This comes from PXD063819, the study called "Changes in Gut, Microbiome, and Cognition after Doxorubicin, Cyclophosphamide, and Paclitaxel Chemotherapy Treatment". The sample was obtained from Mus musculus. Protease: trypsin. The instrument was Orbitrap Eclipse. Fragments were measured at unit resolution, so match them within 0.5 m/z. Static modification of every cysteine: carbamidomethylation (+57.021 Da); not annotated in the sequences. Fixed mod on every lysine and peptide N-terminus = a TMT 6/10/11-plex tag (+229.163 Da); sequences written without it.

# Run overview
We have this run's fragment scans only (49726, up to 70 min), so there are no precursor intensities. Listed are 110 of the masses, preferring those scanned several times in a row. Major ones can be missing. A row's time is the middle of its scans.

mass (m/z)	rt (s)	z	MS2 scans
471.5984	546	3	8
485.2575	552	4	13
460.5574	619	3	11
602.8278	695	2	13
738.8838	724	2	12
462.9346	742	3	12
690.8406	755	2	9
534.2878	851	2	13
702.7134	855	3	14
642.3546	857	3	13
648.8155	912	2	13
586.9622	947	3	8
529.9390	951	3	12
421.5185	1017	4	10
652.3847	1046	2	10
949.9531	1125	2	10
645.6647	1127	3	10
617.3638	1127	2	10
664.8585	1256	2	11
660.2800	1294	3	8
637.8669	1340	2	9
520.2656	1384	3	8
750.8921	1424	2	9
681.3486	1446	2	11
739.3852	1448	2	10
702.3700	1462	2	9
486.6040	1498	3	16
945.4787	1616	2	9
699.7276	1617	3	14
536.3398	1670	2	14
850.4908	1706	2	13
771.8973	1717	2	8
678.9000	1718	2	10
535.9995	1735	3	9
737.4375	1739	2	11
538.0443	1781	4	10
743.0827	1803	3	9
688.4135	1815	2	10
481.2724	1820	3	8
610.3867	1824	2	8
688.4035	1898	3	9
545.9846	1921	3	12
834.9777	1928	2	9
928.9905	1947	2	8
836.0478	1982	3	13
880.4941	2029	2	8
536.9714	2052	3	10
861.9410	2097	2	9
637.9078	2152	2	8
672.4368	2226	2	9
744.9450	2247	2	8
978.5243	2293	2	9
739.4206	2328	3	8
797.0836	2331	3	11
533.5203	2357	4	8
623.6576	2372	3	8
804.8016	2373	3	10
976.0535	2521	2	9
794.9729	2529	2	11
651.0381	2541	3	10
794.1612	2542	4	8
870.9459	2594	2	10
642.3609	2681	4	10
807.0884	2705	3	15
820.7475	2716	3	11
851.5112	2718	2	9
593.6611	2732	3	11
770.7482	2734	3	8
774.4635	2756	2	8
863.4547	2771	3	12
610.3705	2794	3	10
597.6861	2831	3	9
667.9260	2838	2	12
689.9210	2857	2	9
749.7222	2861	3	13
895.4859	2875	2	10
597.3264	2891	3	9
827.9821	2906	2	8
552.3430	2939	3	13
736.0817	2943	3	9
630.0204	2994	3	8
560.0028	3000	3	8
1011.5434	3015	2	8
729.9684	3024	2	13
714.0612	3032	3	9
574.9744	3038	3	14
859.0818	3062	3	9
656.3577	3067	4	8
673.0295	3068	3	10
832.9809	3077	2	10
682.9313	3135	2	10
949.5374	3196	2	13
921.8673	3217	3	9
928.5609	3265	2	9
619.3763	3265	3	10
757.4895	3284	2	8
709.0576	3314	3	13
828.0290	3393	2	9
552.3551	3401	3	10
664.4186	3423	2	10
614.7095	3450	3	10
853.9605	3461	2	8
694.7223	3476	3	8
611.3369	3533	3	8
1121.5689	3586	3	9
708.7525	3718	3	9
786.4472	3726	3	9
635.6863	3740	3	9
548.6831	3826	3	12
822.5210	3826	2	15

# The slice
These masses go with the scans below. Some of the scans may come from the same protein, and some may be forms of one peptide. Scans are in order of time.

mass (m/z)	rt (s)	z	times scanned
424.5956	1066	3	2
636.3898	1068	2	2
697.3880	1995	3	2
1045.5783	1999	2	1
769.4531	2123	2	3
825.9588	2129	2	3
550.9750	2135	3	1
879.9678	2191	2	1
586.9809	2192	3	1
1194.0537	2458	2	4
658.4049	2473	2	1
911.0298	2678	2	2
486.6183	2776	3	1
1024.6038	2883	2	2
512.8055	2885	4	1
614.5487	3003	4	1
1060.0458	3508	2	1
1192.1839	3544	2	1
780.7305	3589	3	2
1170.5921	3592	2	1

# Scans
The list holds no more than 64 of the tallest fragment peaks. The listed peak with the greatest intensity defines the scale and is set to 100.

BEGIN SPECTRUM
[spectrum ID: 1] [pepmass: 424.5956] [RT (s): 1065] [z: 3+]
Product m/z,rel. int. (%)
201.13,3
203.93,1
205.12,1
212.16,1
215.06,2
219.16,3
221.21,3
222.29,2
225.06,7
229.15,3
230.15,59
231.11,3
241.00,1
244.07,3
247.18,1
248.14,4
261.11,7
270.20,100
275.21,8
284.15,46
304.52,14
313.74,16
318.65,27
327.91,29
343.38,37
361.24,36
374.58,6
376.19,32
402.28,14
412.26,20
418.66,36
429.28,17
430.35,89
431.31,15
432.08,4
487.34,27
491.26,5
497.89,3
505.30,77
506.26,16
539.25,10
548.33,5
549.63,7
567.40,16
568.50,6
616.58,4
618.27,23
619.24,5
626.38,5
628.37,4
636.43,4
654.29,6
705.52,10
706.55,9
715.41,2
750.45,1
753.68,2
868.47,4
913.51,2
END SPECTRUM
Call: LSHSIEK
Confidence: 99%
Protein: Retinol dehydrogenase 7 (Rdh7, O88451)
Interpreted peaks: 376.19 is y(1) | 505.30 is y(2) | 618.27 is y(3) | 705.52 is y(4) | 343.38 is b(1) | 430.35 is b(2) | 567.40 is b(3) | 284.15 is b(3)^2 | 654.29 is b(4) | 327.91 is b(4)^2 | 487.34 is y(2)-H2O | 412.26 is b(2)-H2O | 636.43 is b(4)-H2O | 318.65 is b(4)-H2O^2 | 402.28 is a(2) | 539.25 is a(3) | 418.66 is prec-H2O^3 | 431.31 is b(2)+i | 506.26 is y(2)+i | 568.50 is b(3)+i | 619.24 is y(3)+i

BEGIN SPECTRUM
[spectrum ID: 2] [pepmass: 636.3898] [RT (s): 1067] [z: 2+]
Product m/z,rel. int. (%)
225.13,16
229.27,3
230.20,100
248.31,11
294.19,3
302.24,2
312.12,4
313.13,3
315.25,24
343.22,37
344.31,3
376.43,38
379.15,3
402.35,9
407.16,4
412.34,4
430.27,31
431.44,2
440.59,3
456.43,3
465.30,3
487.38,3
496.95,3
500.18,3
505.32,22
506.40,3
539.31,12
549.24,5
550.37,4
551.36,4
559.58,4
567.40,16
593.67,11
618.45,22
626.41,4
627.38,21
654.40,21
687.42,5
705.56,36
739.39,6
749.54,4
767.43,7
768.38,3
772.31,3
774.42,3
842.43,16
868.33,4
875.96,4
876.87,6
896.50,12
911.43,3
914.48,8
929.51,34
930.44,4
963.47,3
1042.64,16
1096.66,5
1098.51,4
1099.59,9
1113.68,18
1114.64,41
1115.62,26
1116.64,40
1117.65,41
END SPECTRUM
Same neutral mass as scan 1, in a different charge state and at about the same time. The peaks in common include that scan's b(1), b(2), b(3), b(4), y(1), y(2), y(3) and y(4).
Call: LSHSIEK
Confidence: 99%
Protein: Retinol dehydrogenase 7 (Rdh7, O88451)
Interpreted peaks: 376.43 is y(1) | 505.32 is y(2) | 618.45 is y(3) | 705.56 is y(4) | 842.43 is y(5) | 929.51 is y(6) | 465.30 is y(6)^2 | 343.22 is b(1) | 430.27 is b(2) | 567.40 is b(3) | 654.40 is b(4) | 767.43 is b(5) | 896.50 is b(6) | 487.38 is y(2)-H2O | 687.42 is y(4)-H2O | 911.43 is y(6)-H2O | 412.34 is b(2)-H2O | 549.24 is b(3)-H2O | 749.54 is b(5)-H2O | 315.25 is a(1) | 402.35 is a(2) | 539.31 is a(3) | 626.41 is a(4) | 627.38 is prec-H2O^2 | 431.44 is b(2)+i | 506.40 is y(2)+i | 768.38 is b(5)+i | 930.44 is y(6)+i

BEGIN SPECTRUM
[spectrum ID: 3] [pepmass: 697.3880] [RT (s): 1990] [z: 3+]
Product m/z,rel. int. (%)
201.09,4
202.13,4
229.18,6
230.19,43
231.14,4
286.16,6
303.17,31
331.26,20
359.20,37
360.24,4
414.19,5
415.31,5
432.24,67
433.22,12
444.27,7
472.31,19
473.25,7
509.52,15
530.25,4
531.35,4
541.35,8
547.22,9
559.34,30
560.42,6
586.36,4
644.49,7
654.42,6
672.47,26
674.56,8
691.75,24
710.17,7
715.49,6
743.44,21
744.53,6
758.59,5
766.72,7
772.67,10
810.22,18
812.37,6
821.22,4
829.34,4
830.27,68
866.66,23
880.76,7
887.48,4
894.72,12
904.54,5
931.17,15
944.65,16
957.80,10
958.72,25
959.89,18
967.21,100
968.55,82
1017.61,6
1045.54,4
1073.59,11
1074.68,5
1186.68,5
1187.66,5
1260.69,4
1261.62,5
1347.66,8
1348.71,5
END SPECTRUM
Call: ELSLASNELKDEGAR
Confidence: 99%
Protein: Ribonuclease inhibitor (Rnh1, Q91VI7)
Interpreted peaks: 303.17 is y(3) | 432.24 is y(4) | 547.22 is y(5) | 904.54 is y(6) | 1017.61 is y(7) | 509.52 is y(7)^2 | 1260.69 is y(9) | 1347.66 is y(10) | 674.56 is y(10)^2 | 710.17 is y(11)^2 | 766.72 is y(12)^2 | 810.22 is y(13)^2 | 866.66 is y(14)^2 | 359.20 is b(1) | 472.31 is b(2) | 559.34 is b(3) | 672.47 is b(4) | 743.44 is b(5) | 944.65 is b(7) | 1073.59 is b(8) | 1186.68 is b(9) | 772.67 is b(10)^2 | 830.27 is b(11)^2 | 894.72 is b(12)^2 | 958.72 is b(14)^2 | 229.18 is y(2)-NH3 | 286.16 is y(3)-NH3 | 414.19 is y(4)-H2O | 530.25 is y(5)-NH3 | 887.48 is y(6)-NH3 | 541.35 is b(3)-H2O | 654.42 is b(4)-H2O | 331.26 is a(1) | 444.27 is a(2) | 531.35 is a(3) | 715.49 is a(5) | 691.75 is prec-H2O^3 | 360.24 is b(1)+i | 433.22 is y(4)+i | 473.25 is b(2)+i | 560.42 is b(3)+i | 744.53 is b(5)+i | 1074.68 is b(8)+i | 1348.71 is y(10)+i

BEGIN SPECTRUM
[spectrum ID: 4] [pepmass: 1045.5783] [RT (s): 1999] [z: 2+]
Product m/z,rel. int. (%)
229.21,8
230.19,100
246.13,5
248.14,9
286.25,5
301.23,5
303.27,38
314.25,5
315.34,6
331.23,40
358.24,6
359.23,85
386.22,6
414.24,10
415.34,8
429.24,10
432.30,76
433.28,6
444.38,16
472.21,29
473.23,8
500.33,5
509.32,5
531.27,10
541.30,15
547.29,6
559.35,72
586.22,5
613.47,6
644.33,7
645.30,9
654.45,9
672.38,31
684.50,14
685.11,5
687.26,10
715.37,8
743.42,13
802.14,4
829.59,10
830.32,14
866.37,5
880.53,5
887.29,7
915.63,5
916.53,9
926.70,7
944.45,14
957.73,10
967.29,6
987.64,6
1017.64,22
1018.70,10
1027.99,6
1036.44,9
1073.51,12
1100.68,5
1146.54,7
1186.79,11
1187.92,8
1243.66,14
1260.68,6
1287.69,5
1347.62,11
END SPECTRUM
Same neutral mass as scan 3, in a different charge state and at about the same time. Recurring here: scan 3's y(3), y(4), y(5), y(7), y(7)^2, y(9), y(10) and y(14)^2.
Call: ELSLASNELKDEGAR
Confidence: 99%
Protein: Ribonuclease inhibitor (Rnh1, Q91VI7)
Interpreted peaks: 246.13 is y(2) | 303.27 is y(3) | 432.30 is y(4) | 547.29 is y(5) | 1017.64 is y(7) | 509.32 is y(7)^2 | 1146.54 is y(8) | 1260.68 is y(9) | 1347.62 is y(10) | 866.37 is y(14)^2 | 359.23 is b(1) | 472.21 is b(2) | 559.35 is b(3) | 672.38 is b(4) | 743.42 is b(5) | 830.32 is b(6) | 944.45 is b(7) | 1073.51 is b(8) | 1186.79 is b(9) | 229.21 is y(2)-NH3 | 286.25 is y(3)-NH3 | 414.24 is y(4)-H2O | 1243.66 is y(9)-NH3 | 541.30 is b(3)-H2O | 654.45 is b(4)-H2O | 331.23 is a(1) | 444.38 is a(2) | 531.27 is a(3) | 644.33 is a(4) | 715.37 is a(5) | 916.53 is a(7) | 1036.44 is prec-H2O^2 | 433.28 is y(4)+i | 473.23 is b(2)+i | 1018.70 is y(7)+i | 1187.92 is b(9)+i

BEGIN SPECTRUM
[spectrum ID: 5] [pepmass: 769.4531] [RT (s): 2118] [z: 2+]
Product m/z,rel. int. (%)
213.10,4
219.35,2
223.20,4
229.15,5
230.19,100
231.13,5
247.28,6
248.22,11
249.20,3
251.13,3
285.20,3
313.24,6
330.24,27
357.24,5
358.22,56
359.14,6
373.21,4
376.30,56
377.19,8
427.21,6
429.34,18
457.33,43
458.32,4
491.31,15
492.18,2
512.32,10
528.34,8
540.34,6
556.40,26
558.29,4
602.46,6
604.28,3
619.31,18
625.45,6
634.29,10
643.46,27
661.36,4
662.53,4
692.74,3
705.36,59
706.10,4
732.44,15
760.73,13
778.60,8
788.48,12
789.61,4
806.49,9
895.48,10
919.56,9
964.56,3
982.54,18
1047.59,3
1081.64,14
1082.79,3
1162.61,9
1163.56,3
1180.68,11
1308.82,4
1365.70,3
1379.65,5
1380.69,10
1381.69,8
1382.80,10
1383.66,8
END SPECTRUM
Call: QVVSYLQDK
Confidence: 99%
Protein: a variant or close relative of Retinol dehydrogenase 7 (Rdh7, O88451)
Interpreted peaks: 376.30 is y(1) | 491.31 is y(2) | 619.31 is y(3) | 732.44 is y(4) | 895.48 is y(5) | 982.54 is y(6) | 1081.64 is y(7) | 1180.68 is y(8) | 358.22 is b(1) | 457.33 is b(2) | 556.40 is b(3) | 643.46 is b(4) | 806.49 is b(5) | 919.56 is b(6) | 1047.59 is b(7) | 1162.61 is b(8) | 964.56 is y(6)-H2O | 625.45 is b(4)-H2O | 788.48 is b(5)-H2O | 330.24 is a(1) | 429.34 is a(2) | 528.34 is a(3) | 760.73 is prec-H2O^2 | 359.14 is b(1)+i | 377.19 is y(1)+i | 458.32 is b(2)+i | 492.18 is y(2)+i | 789.61 is b(5)-H2O+i | 1082.79 is y(7)+i

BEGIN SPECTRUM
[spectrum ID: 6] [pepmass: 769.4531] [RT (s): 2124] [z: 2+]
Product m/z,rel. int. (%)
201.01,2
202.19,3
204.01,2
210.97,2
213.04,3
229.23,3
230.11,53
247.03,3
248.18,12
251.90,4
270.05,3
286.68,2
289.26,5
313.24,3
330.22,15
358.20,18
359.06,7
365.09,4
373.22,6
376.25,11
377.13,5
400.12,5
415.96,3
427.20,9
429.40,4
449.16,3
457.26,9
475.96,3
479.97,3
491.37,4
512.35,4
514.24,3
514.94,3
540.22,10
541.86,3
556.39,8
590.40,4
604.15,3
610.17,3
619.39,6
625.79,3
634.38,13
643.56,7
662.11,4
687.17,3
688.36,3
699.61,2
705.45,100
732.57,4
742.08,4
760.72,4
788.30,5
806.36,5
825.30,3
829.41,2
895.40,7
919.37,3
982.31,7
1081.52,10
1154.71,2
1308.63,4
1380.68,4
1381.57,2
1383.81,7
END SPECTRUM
The same precursor as scan 5 and at about the same time. Recurring here: scan 5's b(5), b(6), y(1), y(2), y(3), y(4), y(5) and y(7).
Call: QVVSYLQDK
Confidence: 99%
Protein: a variant or close relative of Retinol dehydrogenase 7 (Rdh7, O88451)
Interpreted peaks: 376.25 is y(1) | 491.37 is y(2) | 619.39 is y(3) | 732.57 is y(4) | 895.40 is y(5) | 1081.52 is y(7) | 358.20 is b(1) | 457.26 is b(2) | 556.39 is b(3) | 643.56 is b(4) | 806.36 is b(5) | 919.37 is b(6) | 788.30 is b(5)-H2O | 330.22 is a(1) | 429.40 is a(2)

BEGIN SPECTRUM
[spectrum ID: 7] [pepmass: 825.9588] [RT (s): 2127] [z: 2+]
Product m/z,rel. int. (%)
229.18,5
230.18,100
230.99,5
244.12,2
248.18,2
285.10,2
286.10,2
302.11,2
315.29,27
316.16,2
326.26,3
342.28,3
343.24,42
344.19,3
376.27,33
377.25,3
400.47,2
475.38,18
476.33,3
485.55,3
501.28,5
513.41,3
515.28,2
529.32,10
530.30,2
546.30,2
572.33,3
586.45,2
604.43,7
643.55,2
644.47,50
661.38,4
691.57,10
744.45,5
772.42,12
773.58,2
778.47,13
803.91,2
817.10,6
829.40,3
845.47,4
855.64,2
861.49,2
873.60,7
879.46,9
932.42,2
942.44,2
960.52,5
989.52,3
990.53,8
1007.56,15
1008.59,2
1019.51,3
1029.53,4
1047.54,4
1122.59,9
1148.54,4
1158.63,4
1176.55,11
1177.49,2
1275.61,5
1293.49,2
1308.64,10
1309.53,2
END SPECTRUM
Call: LWDQTSSEVK
Confidence: 99%
Protein: Retinol dehydrogenase 7 (Rdh7, O88451)
Interpreted peaks: 376.27 is y(1) | 475.38 is y(2) | 604.43 is y(3) | 691.57 is y(4) | 778.47 is y(5) | 879.46 is y(6) | 1007.56 is y(7) | 1122.59 is y(8) | 1308.64 is y(9) | 343.24 is b(1) | 529.32 is b(2) | 644.47 is b(3) | 772.42 is b(4) | 873.60 is b(5) | 960.52 is b(6) | 1047.54 is b(7) | 1176.55 is b(8) | 1275.61 is b(9) | 861.49 is y(6)-H2O | 989.52 is y(7)-H2O | 990.53 is y(7)-NH3 | 942.44 is b(6)-H2O | 1029.53 is b(7)-H2O | 1158.63 is b(8)-H2O | 315.29 is a(1) | 501.28 is a(2) | 744.45 is a(4) | 845.47 is a(5) | 1019.51 is a(7) | 1148.54 is a(8) | 817.10 is prec-H2O^2 | 377.25 is y(1)+i | 476.33 is y(2)+i | 530.30 is b(2)+i | 773.58 is b(4)+i | 1008.59 is y(7)+i | 1177.49 is b(8)+i | 1309.53 is y(9)+i

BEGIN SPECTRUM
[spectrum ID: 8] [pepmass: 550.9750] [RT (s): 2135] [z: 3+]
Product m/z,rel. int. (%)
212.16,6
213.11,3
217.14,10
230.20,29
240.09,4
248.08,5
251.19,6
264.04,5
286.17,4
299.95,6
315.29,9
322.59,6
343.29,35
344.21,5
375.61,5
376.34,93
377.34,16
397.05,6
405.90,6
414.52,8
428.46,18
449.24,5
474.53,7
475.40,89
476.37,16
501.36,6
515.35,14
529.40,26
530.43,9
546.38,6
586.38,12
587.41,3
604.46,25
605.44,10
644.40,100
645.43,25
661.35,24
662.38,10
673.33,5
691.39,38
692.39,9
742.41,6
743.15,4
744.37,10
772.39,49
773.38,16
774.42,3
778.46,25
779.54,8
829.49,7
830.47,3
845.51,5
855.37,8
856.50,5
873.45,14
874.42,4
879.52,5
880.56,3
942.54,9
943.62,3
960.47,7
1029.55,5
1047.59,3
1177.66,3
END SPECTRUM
The same neutral mass as scan 7, at another charge and at about the same time. Shared peaks include scan 7's b(6), b(7), y(1), y(2), y(3), y(4), y(5) and y(6).
Call: LWDQTSSEVK
Confidence: 99%
Protein: Retinol dehydrogenase 7 (Rdh7, O88451)
Interpreted peaks: 376.34 is y(1) | 475.40 is y(2) | 604.46 is y(3) | 691.39 is y(4) | 778.46 is y(5) | 879.52 is y(6) | 343.29 is b(1) | 529.40 is b(2) | 644.40 is b(3) | 772.39 is b(4) | 873.45 is b(5) | 960.47 is b(6) | 1047.59 is b(7) | 586.38 is y(3)-H2O | 428.46 is b(5)-H2O^2 | 942.54 is b(6)-H2O | 1029.55 is b(7)-H2O | 515.35 is b(7)-H2O^2 | 315.29 is a(1) | 501.36 is a(2) | 744.37 is a(4) | 377.34 is y(1)+i | 476.37 is y(2)+i | 530.43 is b(2)+i | 605.44 is y(3)+i | 645.43 is b(3)+i | 692.39 is y(4)+i | 773.38 is b(4)+i | 779.54 is y(5)+i | 874.42 is b(5)+i | 880.56 is y(6)+i | 943.62 is b(6)-H2O+i

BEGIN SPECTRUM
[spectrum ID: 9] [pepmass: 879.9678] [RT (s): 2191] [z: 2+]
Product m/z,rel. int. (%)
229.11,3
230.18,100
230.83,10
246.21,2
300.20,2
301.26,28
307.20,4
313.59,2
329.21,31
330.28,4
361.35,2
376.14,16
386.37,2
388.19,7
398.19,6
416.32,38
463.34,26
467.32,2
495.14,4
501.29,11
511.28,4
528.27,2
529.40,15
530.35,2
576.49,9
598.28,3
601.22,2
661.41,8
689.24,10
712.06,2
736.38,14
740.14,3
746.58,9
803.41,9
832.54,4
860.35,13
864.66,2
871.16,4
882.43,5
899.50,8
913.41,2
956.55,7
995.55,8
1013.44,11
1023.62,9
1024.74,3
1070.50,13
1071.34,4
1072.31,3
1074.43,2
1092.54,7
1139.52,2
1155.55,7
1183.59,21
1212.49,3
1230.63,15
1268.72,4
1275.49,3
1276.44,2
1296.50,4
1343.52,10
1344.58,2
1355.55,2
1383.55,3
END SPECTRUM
Call: VSLCGGGYCISK
Confidence: 99%
Protein: Retinol dehydrogenase 7 (Rdh7, O88451)
Interpreted peaks: 376.14 is y(1) | 463.34 is y(2) | 576.49 is y(3) | 736.38 is y(4) | 899.50 is y(5) | 956.55 is y(6) | 1013.44 is y(7) | 1070.50 is y(8) | 1230.63 is y(9) | 1343.52 is y(10) | 329.21 is b(1) | 416.32 is b(2) | 529.40 is b(3) | 689.24 is b(4) | 746.58 is b(5) | 803.41 is b(6) | 860.35 is b(7) | 1023.62 is b(8) | 1183.59 is b(9) | 1296.50 is b(10) | 1383.55 is b(11) | 882.43 is y(5)-NH3 | 1212.49 is y(9)-H2O | 398.19 is b(2)-H2O | 511.28 is b(3)-H2O | 301.26 is a(1) | 388.19 is a(2) | 501.29 is a(3) | 661.41 is a(4) | 832.54 is a(7) | 1155.55 is a(9) | 1268.72 is a(10) | 871.16 is prec-H2O^2 | 530.35 is b(3)+i | 1024.74 is b(8)+i | 1071.34 is y(8)+i | 1344.58 is y(10)+i

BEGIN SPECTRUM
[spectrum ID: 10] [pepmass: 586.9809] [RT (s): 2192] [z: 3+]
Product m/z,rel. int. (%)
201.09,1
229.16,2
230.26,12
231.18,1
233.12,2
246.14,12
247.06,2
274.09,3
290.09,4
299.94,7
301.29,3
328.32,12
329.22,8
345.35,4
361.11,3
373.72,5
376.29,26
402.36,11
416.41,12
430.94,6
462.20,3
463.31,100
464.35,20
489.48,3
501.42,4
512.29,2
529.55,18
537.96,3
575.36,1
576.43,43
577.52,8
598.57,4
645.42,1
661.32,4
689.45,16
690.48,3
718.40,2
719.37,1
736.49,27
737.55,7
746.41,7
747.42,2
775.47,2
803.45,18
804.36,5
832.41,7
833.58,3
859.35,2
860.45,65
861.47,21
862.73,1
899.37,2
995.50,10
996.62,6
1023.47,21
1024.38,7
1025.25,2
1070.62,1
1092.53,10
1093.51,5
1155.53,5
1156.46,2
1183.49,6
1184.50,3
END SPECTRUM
Same neutral mass as scan 9, at another charge and at about the same time. The peaks in common include scan 9's b(8), b(9), y(1), y(2), y(3), y(4), y(5) and y(8).
Call: VSLCGGGYCISK
Confidence: 99%
Protein: Retinol dehydrogenase 7 (Rdh7, O88451)
Interpreted peaks: 376.29 is y(1) | 463.31 is y(2) | 576.43 is y(3) | 736.49 is y(4) | 899.37 is y(5) | 1070.62 is y(8) | 416.41 is b(2) | 529.55 is b(3) | 689.45 is b(4) | 746.41 is b(5) | 803.45 is b(6) | 402.36 is b(6)^2 | 860.45 is b(7) | 430.94 is b(7)^2 | 1023.47 is b(8) | 512.29 is b(8)^2 | 1183.49 is b(9) | 301.29 is a(1) | 501.42 is a(3) | 995.50 is y(7)-H2O or a(8) | 464.35 is y(2)+i | 577.52 is y(3)+i | 690.48 is b(4)+i | 737.55 is y(4)+i | 747.42 is b(5)+i | 804.36 is b(6)+i | 861.47 is b(7)+i | 1024.38 is b(8)+i | 1184.50 is b(9)+i

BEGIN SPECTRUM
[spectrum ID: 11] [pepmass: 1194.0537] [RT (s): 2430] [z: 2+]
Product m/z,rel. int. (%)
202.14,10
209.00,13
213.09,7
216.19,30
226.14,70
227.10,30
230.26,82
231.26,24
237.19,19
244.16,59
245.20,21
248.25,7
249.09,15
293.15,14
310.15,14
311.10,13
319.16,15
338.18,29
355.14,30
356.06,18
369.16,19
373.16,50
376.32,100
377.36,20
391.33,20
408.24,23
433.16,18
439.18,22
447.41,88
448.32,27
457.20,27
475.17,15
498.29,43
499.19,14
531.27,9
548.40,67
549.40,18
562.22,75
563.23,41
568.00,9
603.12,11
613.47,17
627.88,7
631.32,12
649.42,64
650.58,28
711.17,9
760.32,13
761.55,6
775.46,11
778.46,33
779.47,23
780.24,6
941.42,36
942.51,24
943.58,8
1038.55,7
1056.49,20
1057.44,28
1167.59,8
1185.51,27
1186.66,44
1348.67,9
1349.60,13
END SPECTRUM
Call: FTNASDDDVAMDEPSLQFR
Confidence: 65%
Alternatives: other - 35%
Protein: FERM domain-containing protein 8 (Frmd8, Q3UFK8), if the peptide is right
Interpreted peaks: 562.22 is y(9)^2 | 433.16 is y(3)-NH3

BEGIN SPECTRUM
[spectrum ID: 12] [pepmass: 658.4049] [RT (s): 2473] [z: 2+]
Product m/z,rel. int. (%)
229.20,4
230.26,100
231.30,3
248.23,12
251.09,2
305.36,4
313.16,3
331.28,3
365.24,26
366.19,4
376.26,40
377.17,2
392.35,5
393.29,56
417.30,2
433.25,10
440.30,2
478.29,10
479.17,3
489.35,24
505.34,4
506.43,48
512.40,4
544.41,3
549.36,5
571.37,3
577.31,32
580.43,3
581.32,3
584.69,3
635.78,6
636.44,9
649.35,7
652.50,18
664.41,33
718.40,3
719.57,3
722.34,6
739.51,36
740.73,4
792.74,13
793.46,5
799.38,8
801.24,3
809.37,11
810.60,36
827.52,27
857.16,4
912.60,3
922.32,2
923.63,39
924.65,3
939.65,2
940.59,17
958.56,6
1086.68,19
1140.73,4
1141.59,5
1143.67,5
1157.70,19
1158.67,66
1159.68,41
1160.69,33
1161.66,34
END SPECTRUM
Call: YLASYLK
Confidence: 99%
Protein: a variant or close relative of Retinol dehydrogenase 7 (Rdh7, O88451)
Interpreted peaks: 376.26 is y(1) | 489.35 is y(2) | 652.50 is y(3) | 739.51 is y(4) | 810.60 is y(5) | 923.63 is y(6) | 393.29 is b(1) | 506.43 is b(2) | 577.31 is b(3) | 664.41 is b(4) | 827.52 is b(5) | 940.59 is b(6) | 793.46 is y(5)-NH3 | 809.37 is b(5)-H2O | 365.24 is a(1) | 478.29 is a(2) | 549.36 is a(3) | 636.44 is a(4) | 912.60 is a(6) | 377.17 is y(1)+i | 924.65 is y(6)+i

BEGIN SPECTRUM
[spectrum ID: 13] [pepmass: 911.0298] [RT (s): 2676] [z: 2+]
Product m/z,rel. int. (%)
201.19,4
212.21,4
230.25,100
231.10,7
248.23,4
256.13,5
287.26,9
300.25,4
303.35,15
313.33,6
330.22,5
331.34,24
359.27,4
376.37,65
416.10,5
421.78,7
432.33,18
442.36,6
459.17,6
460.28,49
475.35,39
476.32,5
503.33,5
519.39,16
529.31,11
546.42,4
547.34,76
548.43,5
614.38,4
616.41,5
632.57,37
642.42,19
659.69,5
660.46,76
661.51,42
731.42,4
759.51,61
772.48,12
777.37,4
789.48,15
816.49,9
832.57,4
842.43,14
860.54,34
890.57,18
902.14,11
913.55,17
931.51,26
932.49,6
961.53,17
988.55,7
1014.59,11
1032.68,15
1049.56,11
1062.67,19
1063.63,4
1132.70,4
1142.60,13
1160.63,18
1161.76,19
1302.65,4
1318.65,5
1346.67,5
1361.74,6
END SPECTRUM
Call: TESIVTATQWVK
Confidence: 99%
Protein: a variant or close relative of Retinol dehydrogenase 7 (Rdh7, O88451)
Interpreted peaks: 376.37 is y(1) | 475.35 is y(2) | 661.51 is y(3) | 789.48 is y(4) | 890.57 is y(5) | 961.53 is y(6) | 1062.67 is y(7) | 1161.76 is y(8) | 1361.74 is y(10) | 331.34 is b(1) | 460.28 is b(2) | 547.34 is b(3) | 660.46 is b(4) | 759.51 is b(5) | 860.54 is b(6) | 931.51 is b(7) | 1032.68 is b(8) | 1160.63 is b(9) | 1346.67 is b(10) | 359.27 is y(1)-NH3 | 772.48 is y(4)-NH3 | 442.36 is b(2)-H2O | 529.31 is b(3)-H2O | 642.42 is b(4)-H2O | 913.55 is b(7)-H2O | 1014.59 is b(8)-H2O | 1142.60 is b(9)-H2O | 303.35 is a(1) | 432.33 is a(2) | 519.39 is a(3) | 731.42 is a(5) | 832.57 is a(6) | 1132.70 is a(9) | 902.14 is prec-H2O^2 | 476.32 is y(2)+i | 548.43 is b(3)+i | 932.49 is b(7)+i | 1063.63 is y(7)+i

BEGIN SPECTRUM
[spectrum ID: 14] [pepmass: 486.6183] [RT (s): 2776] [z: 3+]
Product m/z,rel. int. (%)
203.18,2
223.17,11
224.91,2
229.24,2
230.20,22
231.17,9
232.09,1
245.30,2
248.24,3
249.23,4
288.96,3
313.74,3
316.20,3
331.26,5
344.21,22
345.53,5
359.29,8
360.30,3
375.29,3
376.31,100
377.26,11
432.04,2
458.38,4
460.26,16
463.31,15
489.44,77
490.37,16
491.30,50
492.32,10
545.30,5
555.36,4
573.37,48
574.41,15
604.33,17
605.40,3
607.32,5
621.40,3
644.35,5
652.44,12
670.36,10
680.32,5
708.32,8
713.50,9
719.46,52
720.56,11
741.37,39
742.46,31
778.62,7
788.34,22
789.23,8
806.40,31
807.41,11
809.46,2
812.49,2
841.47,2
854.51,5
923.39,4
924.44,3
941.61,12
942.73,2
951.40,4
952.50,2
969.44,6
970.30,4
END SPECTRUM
Call: NFLDSYIK
Confidence: 99%
Protein: Retinol dehydrogenase 7 (Rdh7, O88451)
Interpreted peaks: 376.31 is y(1) | 489.44 is y(2) | 245.30 is y(2)^2 | 652.44 is y(3) | 854.51 is y(5) | 344.21 is b(1) | 491.30 is b(2) | 604.33 is b(3) | 719.46 is b(4) | 806.40 is b(5) | 969.44 is b(6) | 359.29 is y(1)-NH3 | 788.34 is b(5)-H2O | 316.20 is a(1) | 463.31 is a(2) | 377.26 is y(1)+i | 490.37 is y(2)+i | 492.32 is b(2)+i | 605.40 is b(3)+i | 720.56 is b(4)+i | 789.23 is b(5)-H2O+i | 807.41 is b(5)+i | 970.30 is b(6)+i

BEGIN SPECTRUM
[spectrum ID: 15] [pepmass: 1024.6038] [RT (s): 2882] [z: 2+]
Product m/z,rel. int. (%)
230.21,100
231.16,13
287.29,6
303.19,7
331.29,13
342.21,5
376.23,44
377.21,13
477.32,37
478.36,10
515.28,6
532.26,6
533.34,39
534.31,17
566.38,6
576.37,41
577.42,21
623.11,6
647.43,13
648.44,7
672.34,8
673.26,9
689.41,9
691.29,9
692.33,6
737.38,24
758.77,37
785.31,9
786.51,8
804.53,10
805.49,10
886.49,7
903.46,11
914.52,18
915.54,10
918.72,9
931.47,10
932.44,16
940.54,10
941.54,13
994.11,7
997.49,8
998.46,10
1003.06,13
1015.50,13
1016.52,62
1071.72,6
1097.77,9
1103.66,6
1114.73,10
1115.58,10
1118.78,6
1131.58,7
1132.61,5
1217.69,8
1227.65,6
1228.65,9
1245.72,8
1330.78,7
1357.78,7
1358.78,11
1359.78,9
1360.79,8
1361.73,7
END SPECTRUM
Call: TSDRLETVILDVTK
Confidence: 99%
Protein: Retinol dehydrogenase 7 (Rdh7, O88451) (or a close relative)
Interpreted peaks: 376.23 is y(1) | 477.32 is y(2) | 576.37 is y(3) | 691.29 is y(4) | 804.53 is y(5) | 1016.52 is y(7) | 1359.78 is y(10) | 758.77 is y(11)^2 | 331.29 is b(1) | 533.34 is b(3) | 689.41 is b(4) | 931.47 is b(6) | 1131.58 is b(8) | 566.38 is b(8)^2 | 1357.78 is b(10) | 1228.65 is y(9)-H2O | 515.28 is b(3)-H2O | 672.34 is b(4)-NH3 | 785.31 is b(5)-NH3 | 914.52 is b(6)-NH3 | 1227.65 is b(9)-NH3 | 303.19 is a(1) | 903.46 is a(6) | 1103.66 is a(8) | 377.21 is y(1)+i | 478.36 is y(2)+i | 534.31 is b(3)+i | 577.42 is y(3)+i | 915.54 is b(6)-NH3+i | 1132.61 is b(8)+i | 1360.79 is y(10)+i

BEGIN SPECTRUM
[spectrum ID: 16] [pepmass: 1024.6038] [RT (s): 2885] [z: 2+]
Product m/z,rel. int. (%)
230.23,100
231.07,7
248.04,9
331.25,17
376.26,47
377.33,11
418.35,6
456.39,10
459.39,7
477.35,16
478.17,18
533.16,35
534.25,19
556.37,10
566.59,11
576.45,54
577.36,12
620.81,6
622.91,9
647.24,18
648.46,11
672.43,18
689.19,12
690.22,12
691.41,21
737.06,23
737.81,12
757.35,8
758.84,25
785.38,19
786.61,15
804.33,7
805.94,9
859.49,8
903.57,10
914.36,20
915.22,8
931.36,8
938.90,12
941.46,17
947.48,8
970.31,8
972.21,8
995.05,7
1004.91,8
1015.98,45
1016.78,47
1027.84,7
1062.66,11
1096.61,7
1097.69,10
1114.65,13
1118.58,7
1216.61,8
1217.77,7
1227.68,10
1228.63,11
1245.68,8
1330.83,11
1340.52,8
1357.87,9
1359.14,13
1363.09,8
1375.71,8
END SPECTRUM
Same precursor as scan 15 and at about the same time. Recurring here: scan 15's b(1), b(3), b(10), y(1), y(2), y(3), y(4) and y(7).
Call: TSDRLETVILDVTK
Confidence: 99%
Protein: Retinol dehydrogenase 7 (Rdh7, O88451) (or a close relative)
Interpreted peaks: 376.26 is y(1) | 477.35 is y(2) | 576.45 is y(3) | 691.41 is y(4) | 1016.78 is y(7) | 859.49 is y(13)^2 | 331.25 is b(1) | 418.35 is b(2) | 533.16 is b(3) | 622.91 is b(9)^2 | 1357.87 is b(10) | 737.06 is b(11)^2 | 459.39 is y(2)-H2O | 672.43 is b(4)-NH3 | 785.38 is b(5)-NH3 | 1114.65 is b(8)-NH3 | 1227.68 is b(9)-NH3 | 903.57 is a(6) | 1015.98 is prec-H2O^2 | 377.33 is y(1)+i | 577.36 is y(3)+i

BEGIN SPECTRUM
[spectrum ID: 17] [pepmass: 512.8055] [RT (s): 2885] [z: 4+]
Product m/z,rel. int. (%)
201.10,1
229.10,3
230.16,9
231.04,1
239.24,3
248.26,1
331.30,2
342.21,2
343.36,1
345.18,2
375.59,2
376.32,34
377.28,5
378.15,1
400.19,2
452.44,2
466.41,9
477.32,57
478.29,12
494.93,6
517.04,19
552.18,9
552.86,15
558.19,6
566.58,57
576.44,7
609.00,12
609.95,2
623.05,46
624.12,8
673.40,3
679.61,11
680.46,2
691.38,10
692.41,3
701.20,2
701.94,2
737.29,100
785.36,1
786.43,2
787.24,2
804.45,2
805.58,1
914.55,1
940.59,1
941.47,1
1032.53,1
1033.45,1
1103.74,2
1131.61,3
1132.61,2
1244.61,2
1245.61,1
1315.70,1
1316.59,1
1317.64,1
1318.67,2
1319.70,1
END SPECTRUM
The same neutral mass as scan 15, in a different charge state and at about the same time. Recurring here: that scan's b(8), b(8)^2, y(1), y(2), y(3) and y(4).
Call: TSDRLETVILDVTK
Confidence: 99%
Protein: Retinol dehydrogenase 7 (Rdh7, O88451) (or a close relative)
Interpreted peaks: 376.32 is y(1) | 477.32 is y(2) | 239.24 is y(2)^2 | 576.44 is y(3) | 691.38 is y(4) | 345.18 is b(4)^2 | 466.41 is b(6)^2 | 1032.53 is b(7) | 517.04 is b(7)^2 | 1131.61 is b(8) | 566.58 is b(8)^2 | 623.05 is b(9)^2 | 679.61 is b(10)^2 | 737.29 is b(11)^2 | 230.16 is y(2)-H2O^2 | 673.40 is y(4)-H2O | 377.28 is y(1)+i | 478.29 is y(2)+i | 692.41 is y(4)+i | 1033.45 is b(7)+i | 1132.61 is b(8)+i

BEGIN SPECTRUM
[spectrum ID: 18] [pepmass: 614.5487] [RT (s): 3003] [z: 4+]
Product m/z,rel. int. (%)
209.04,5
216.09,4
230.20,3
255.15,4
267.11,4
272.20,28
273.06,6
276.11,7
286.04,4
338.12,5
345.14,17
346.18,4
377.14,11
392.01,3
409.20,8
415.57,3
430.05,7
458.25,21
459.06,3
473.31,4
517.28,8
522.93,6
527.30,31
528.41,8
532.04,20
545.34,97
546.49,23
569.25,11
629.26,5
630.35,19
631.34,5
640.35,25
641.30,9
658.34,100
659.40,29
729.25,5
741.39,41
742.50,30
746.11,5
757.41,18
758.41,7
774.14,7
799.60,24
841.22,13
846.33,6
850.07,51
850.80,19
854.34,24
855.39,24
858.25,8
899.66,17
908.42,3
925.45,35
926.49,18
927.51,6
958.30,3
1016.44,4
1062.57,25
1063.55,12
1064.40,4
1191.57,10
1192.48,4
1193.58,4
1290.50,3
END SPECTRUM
Call: DLSLVTDCMEHALTACHPR
Confidence: 99%
Protein: a variant or close relative of Retinol dehydrogenase 7 (Rdh7, O88451)
Interpreted peaks: 272.20 is y(2) | 409.20 is y(3) | 569.25 is y(4) | 741.39 is y(6) | 854.34 is y(7) | 925.45 is y(8) | 1062.57 is y(9) | 532.04 is y(9)^2 | 1191.57 is y(10) | 799.60 is y(13)^2 | 850.07 is y(14)^2 | 345.14 is b(1) | 458.25 is b(2) | 545.34 is b(3) | 658.34 is b(4) | 757.41 is b(5) | 255.15 is y(2)-NH3 | 522.93 is y(9)-H2O^2 | 527.30 is b(3)-H2O | 517.28 is a(3) | 630.35 is a(4) | 640.35 is y(5) or b(4)-H2O | 899.66 is y(15)^2 or b(14)-H2O^2 | 459.06 is b(2)+i | 528.41 is b(3)-H2O+i | 546.49 is b(3)+i | 659.40 is b(4)+i | 758.41 is b(5)+i | 926.49 is y(8)+i | 1063.55 is y(9)+i | 1192.48 is y(10)+i

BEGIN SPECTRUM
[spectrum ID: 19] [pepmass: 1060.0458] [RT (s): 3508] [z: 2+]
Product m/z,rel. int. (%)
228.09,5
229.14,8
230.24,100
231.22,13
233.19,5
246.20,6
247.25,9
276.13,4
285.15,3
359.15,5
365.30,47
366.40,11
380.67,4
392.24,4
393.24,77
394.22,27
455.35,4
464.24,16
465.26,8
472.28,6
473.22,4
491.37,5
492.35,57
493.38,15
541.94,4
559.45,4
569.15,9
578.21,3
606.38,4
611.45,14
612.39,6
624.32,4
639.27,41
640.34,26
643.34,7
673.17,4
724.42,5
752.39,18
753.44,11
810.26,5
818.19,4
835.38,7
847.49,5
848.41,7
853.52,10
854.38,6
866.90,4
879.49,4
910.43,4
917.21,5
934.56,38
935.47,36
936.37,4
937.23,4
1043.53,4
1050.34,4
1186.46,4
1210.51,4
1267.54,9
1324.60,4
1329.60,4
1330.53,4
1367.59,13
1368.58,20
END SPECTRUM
Call: YVFITGCDSGFGNLLAR
Confidence: 99%
Protein: Retinol dehydrogenase 7 (Rdh7, O88451) (or a close relative)
Interpreted peaks: 246.20 is y(2) | 359.15 is y(3) | 472.28 is y(4) | 643.34 is y(6) | 847.49 is y(8) | 934.56 is y(9) | 1367.59 is y(13) | 393.24 is b(1) | 492.35 is b(2) | 639.27 is b(3) | 752.39 is b(4) | 853.52 is b(5) | 910.43 is b(6) | 1329.60 is b(10) | 228.09 is y(2)-H2O | 229.14 is y(2)-NH3 | 455.35 is y(4)-NH3 | 365.30 is a(1) | 464.24 is a(2) | 611.45 is a(3) | 724.42 is a(4) | 394.22 is b(1)+i | 493.38 is b(2)+i | 753.44 is b(4)+i | 854.38 is b(5)+i | 1330.53 is b(10)+i

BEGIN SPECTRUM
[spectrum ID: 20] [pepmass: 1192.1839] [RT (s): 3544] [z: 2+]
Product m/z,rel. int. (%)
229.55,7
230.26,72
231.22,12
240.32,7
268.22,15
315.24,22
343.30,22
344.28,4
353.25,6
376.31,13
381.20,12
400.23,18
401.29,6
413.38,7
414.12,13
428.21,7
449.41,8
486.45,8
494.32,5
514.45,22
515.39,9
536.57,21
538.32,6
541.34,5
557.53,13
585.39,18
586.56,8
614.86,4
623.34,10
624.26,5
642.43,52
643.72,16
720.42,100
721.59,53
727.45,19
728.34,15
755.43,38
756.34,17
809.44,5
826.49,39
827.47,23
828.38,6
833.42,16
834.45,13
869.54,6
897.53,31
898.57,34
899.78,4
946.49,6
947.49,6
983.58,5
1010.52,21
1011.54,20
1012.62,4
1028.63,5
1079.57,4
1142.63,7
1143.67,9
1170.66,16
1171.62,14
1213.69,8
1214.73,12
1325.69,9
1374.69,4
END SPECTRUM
Call: LGNAGIAALCPGLLLPSCK
Confidence: 99%
Protein: Ribonuclease inhibitor (Rnh1, Q91VI7)
Interpreted peaks: 376.31 is y(1) | 623.34 is y(3) | 720.42 is y(4) | 833.42 is y(5) | 946.49 is y(6) | 1213.69 is y(9) | 343.30 is b(1) | 400.23 is b(2) | 514.45 is b(3) | 585.39 is b(4) | 642.43 is b(5) | 755.43 is b(6) | 826.49 is b(7) | 897.53 is b(8) | 1010.52 is b(9) | 1170.66 is b(10) | 983.58 is y(17)-H2O^2 | 809.44 is b(7)-NH3 | 315.24 is a(1) | 486.45 is a(3) | 727.45 is a(6) | 869.54 is a(8) | 1142.63 is a(10) | 401.29 is b(2)+i | 515.39 is b(3)+i | 586.56 is b(4)+i | 721.59 is y(4)+i | 756.34 is b(6)+i | 827.47 is b(7)+i | 1171.62 is b(10)+i

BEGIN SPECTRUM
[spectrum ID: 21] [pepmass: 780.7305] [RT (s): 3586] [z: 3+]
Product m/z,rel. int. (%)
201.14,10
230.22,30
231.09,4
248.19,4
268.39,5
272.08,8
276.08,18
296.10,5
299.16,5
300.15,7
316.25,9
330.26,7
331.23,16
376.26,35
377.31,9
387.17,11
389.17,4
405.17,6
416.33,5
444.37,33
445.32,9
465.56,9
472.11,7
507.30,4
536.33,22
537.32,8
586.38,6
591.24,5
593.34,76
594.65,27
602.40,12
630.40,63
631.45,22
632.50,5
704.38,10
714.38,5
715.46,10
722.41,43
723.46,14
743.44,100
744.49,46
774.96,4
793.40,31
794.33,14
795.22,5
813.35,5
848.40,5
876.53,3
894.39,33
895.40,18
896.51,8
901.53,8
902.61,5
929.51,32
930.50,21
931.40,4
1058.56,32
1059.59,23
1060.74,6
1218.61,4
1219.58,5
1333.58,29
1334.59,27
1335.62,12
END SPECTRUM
Call: TLWLWECDITAEGCK
Confidence: 99%
Protein: Ribonuclease inhibitor (Rnh1, Q91VI7)
Interpreted peaks: 376.26 is y(1) | 536.33 is y(2) | 593.34 is y(3) | 722.41 is y(4) | 793.40 is y(5) | 894.39 is y(6) | 331.23 is b(1) | 444.37 is b(2) | 630.40 is b(3) | 743.44 is b(4) | 929.51 is b(5) | 1058.56 is b(6) | 1218.61 is b(7) | 1333.58 is b(8) | 704.38 is y(4)-H2O | 876.53 is y(6)-H2O | 416.33 is a(2) | 602.40 is a(3) | 901.53 is a(5) | 377.31 is y(1)+i | 445.32 is b(2)+i | 537.32 is y(2)+i | 631.45 is b(3)+i | 723.46 is y(4)+i | 744.49 is b(4)+i | 794.33 is y(5)+i | 895.40 is y(6)+i | 930.50 is b(5)+i | 1059.59 is b(6)+i | 1334.59 is b(8)+i

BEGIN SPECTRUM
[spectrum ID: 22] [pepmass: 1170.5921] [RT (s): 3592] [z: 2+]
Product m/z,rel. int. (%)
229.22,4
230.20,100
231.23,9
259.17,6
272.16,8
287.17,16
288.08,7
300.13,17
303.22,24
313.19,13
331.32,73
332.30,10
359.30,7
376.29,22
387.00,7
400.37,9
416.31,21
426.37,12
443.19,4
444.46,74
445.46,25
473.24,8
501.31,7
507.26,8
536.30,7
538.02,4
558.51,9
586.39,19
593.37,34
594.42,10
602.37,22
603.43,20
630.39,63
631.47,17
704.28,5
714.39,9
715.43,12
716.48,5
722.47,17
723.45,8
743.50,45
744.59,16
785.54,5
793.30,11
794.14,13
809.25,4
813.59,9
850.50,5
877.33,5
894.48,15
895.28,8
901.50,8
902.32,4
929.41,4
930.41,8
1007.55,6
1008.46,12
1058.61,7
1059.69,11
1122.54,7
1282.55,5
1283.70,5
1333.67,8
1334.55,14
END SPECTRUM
The same neutral mass as scan 21, in a different charge state and at about the same time. The peaks in common include scan 21's b(6), b(8), y(1), y(2), y(3), y(4), y(5) and y(6).
Call: TLWLWECDITAEGCK
Confidence: 99%
Protein: Ribonuclease inhibitor (Rnh1, Q91VI7)
Interpreted peaks: 376.29 is y(1) | 536.30 is y(2) | 593.37 is y(3) | 722.47 is y(4) | 793.30 is y(5) | 894.48 is y(6) | 1007.55 is y(7) | 1122.54 is y(8) | 1282.55 is y(9) | 331.32 is b(1) | 444.46 is b(2) | 630.39 is b(3) | 743.50 is b(4) | 1058.61 is b(6) | 1333.67 is b(8) | 359.30 is y(1)-NH3 | 426.37 is b(2)-H2O | 303.22 is a(1) | 416.31 is a(2) | 602.37 is a(3) | 715.43 is a(4) | 901.50 is a(5) | 445.46 is b(2)+i | 594.42 is y(3)+i | 631.47 is b(3)+i | 723.45 is y(4)+i | 744.59 is b(4)+i | 895.28 is y(6)+i | 1283.70 is y(9)+i

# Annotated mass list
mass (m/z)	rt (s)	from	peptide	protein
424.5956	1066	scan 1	LSHSIEK	Rdh7
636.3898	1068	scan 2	LSHSIEK	Rdh7
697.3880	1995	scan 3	ELSLASNELKDEGAR	Rnh1
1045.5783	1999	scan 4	ELSLASNELKDEGAR	Rnh1
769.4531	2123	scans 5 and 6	QVVSYLQDK	a variant or close relative of Rdh7
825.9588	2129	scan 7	LWDQTSSEVK	Rdh7
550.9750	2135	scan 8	LWDQTSSEVK	Rdh7
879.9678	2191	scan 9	VSLCGGGYCISK	Rdh7
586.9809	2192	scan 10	VSLCGGGYCISK	Rdh7
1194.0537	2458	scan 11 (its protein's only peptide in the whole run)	FTNASDDDVAMDEPSLQFR (uncertain)	Frmd8, if the peptide is right (rests on one peptide)
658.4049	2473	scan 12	YLASYLK	a variant or close relative of Rdh7
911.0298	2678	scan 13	TESIVTATQWVK	a variant or close relative of Rdh7
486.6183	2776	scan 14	NFLDSYIK	Rdh7
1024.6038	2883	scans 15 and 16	TSDRLETVILDVTK	Rdh7 (or a close relative)
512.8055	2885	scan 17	TSDRLETVILDVTK	Rdh7 (or a close relative)
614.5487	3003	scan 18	DLSLVTDCMEHALTACHPR	a variant or close relative of Rdh7
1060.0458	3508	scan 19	YVFITGCDSGFGNLLAR	Rdh7 (or a close relative)
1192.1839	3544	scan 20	LGNAGIAALCPGLLLPSCK	Rnh1
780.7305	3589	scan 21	TLWLWECDITAEGCK	Rnh1
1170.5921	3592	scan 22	TLWLWECDITAEGCK	Rnh1

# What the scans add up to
- Scans 1, 2, 5, 6, 7, 8, 9, 10, 12, 13, 14, 15, 16, 17, 18 and 19: 10 peptides of Retinol dehydrogenase 7 (Rdh7, O88451) or of its close relatives.
- Scans 3, 4, 20, 21 and 22: 3 peptides of Ribonuclease inhibitor (Rnh1, Q91VI7). These scans cover residues 234-252, 255-269 and 283-297 of its 456 residues.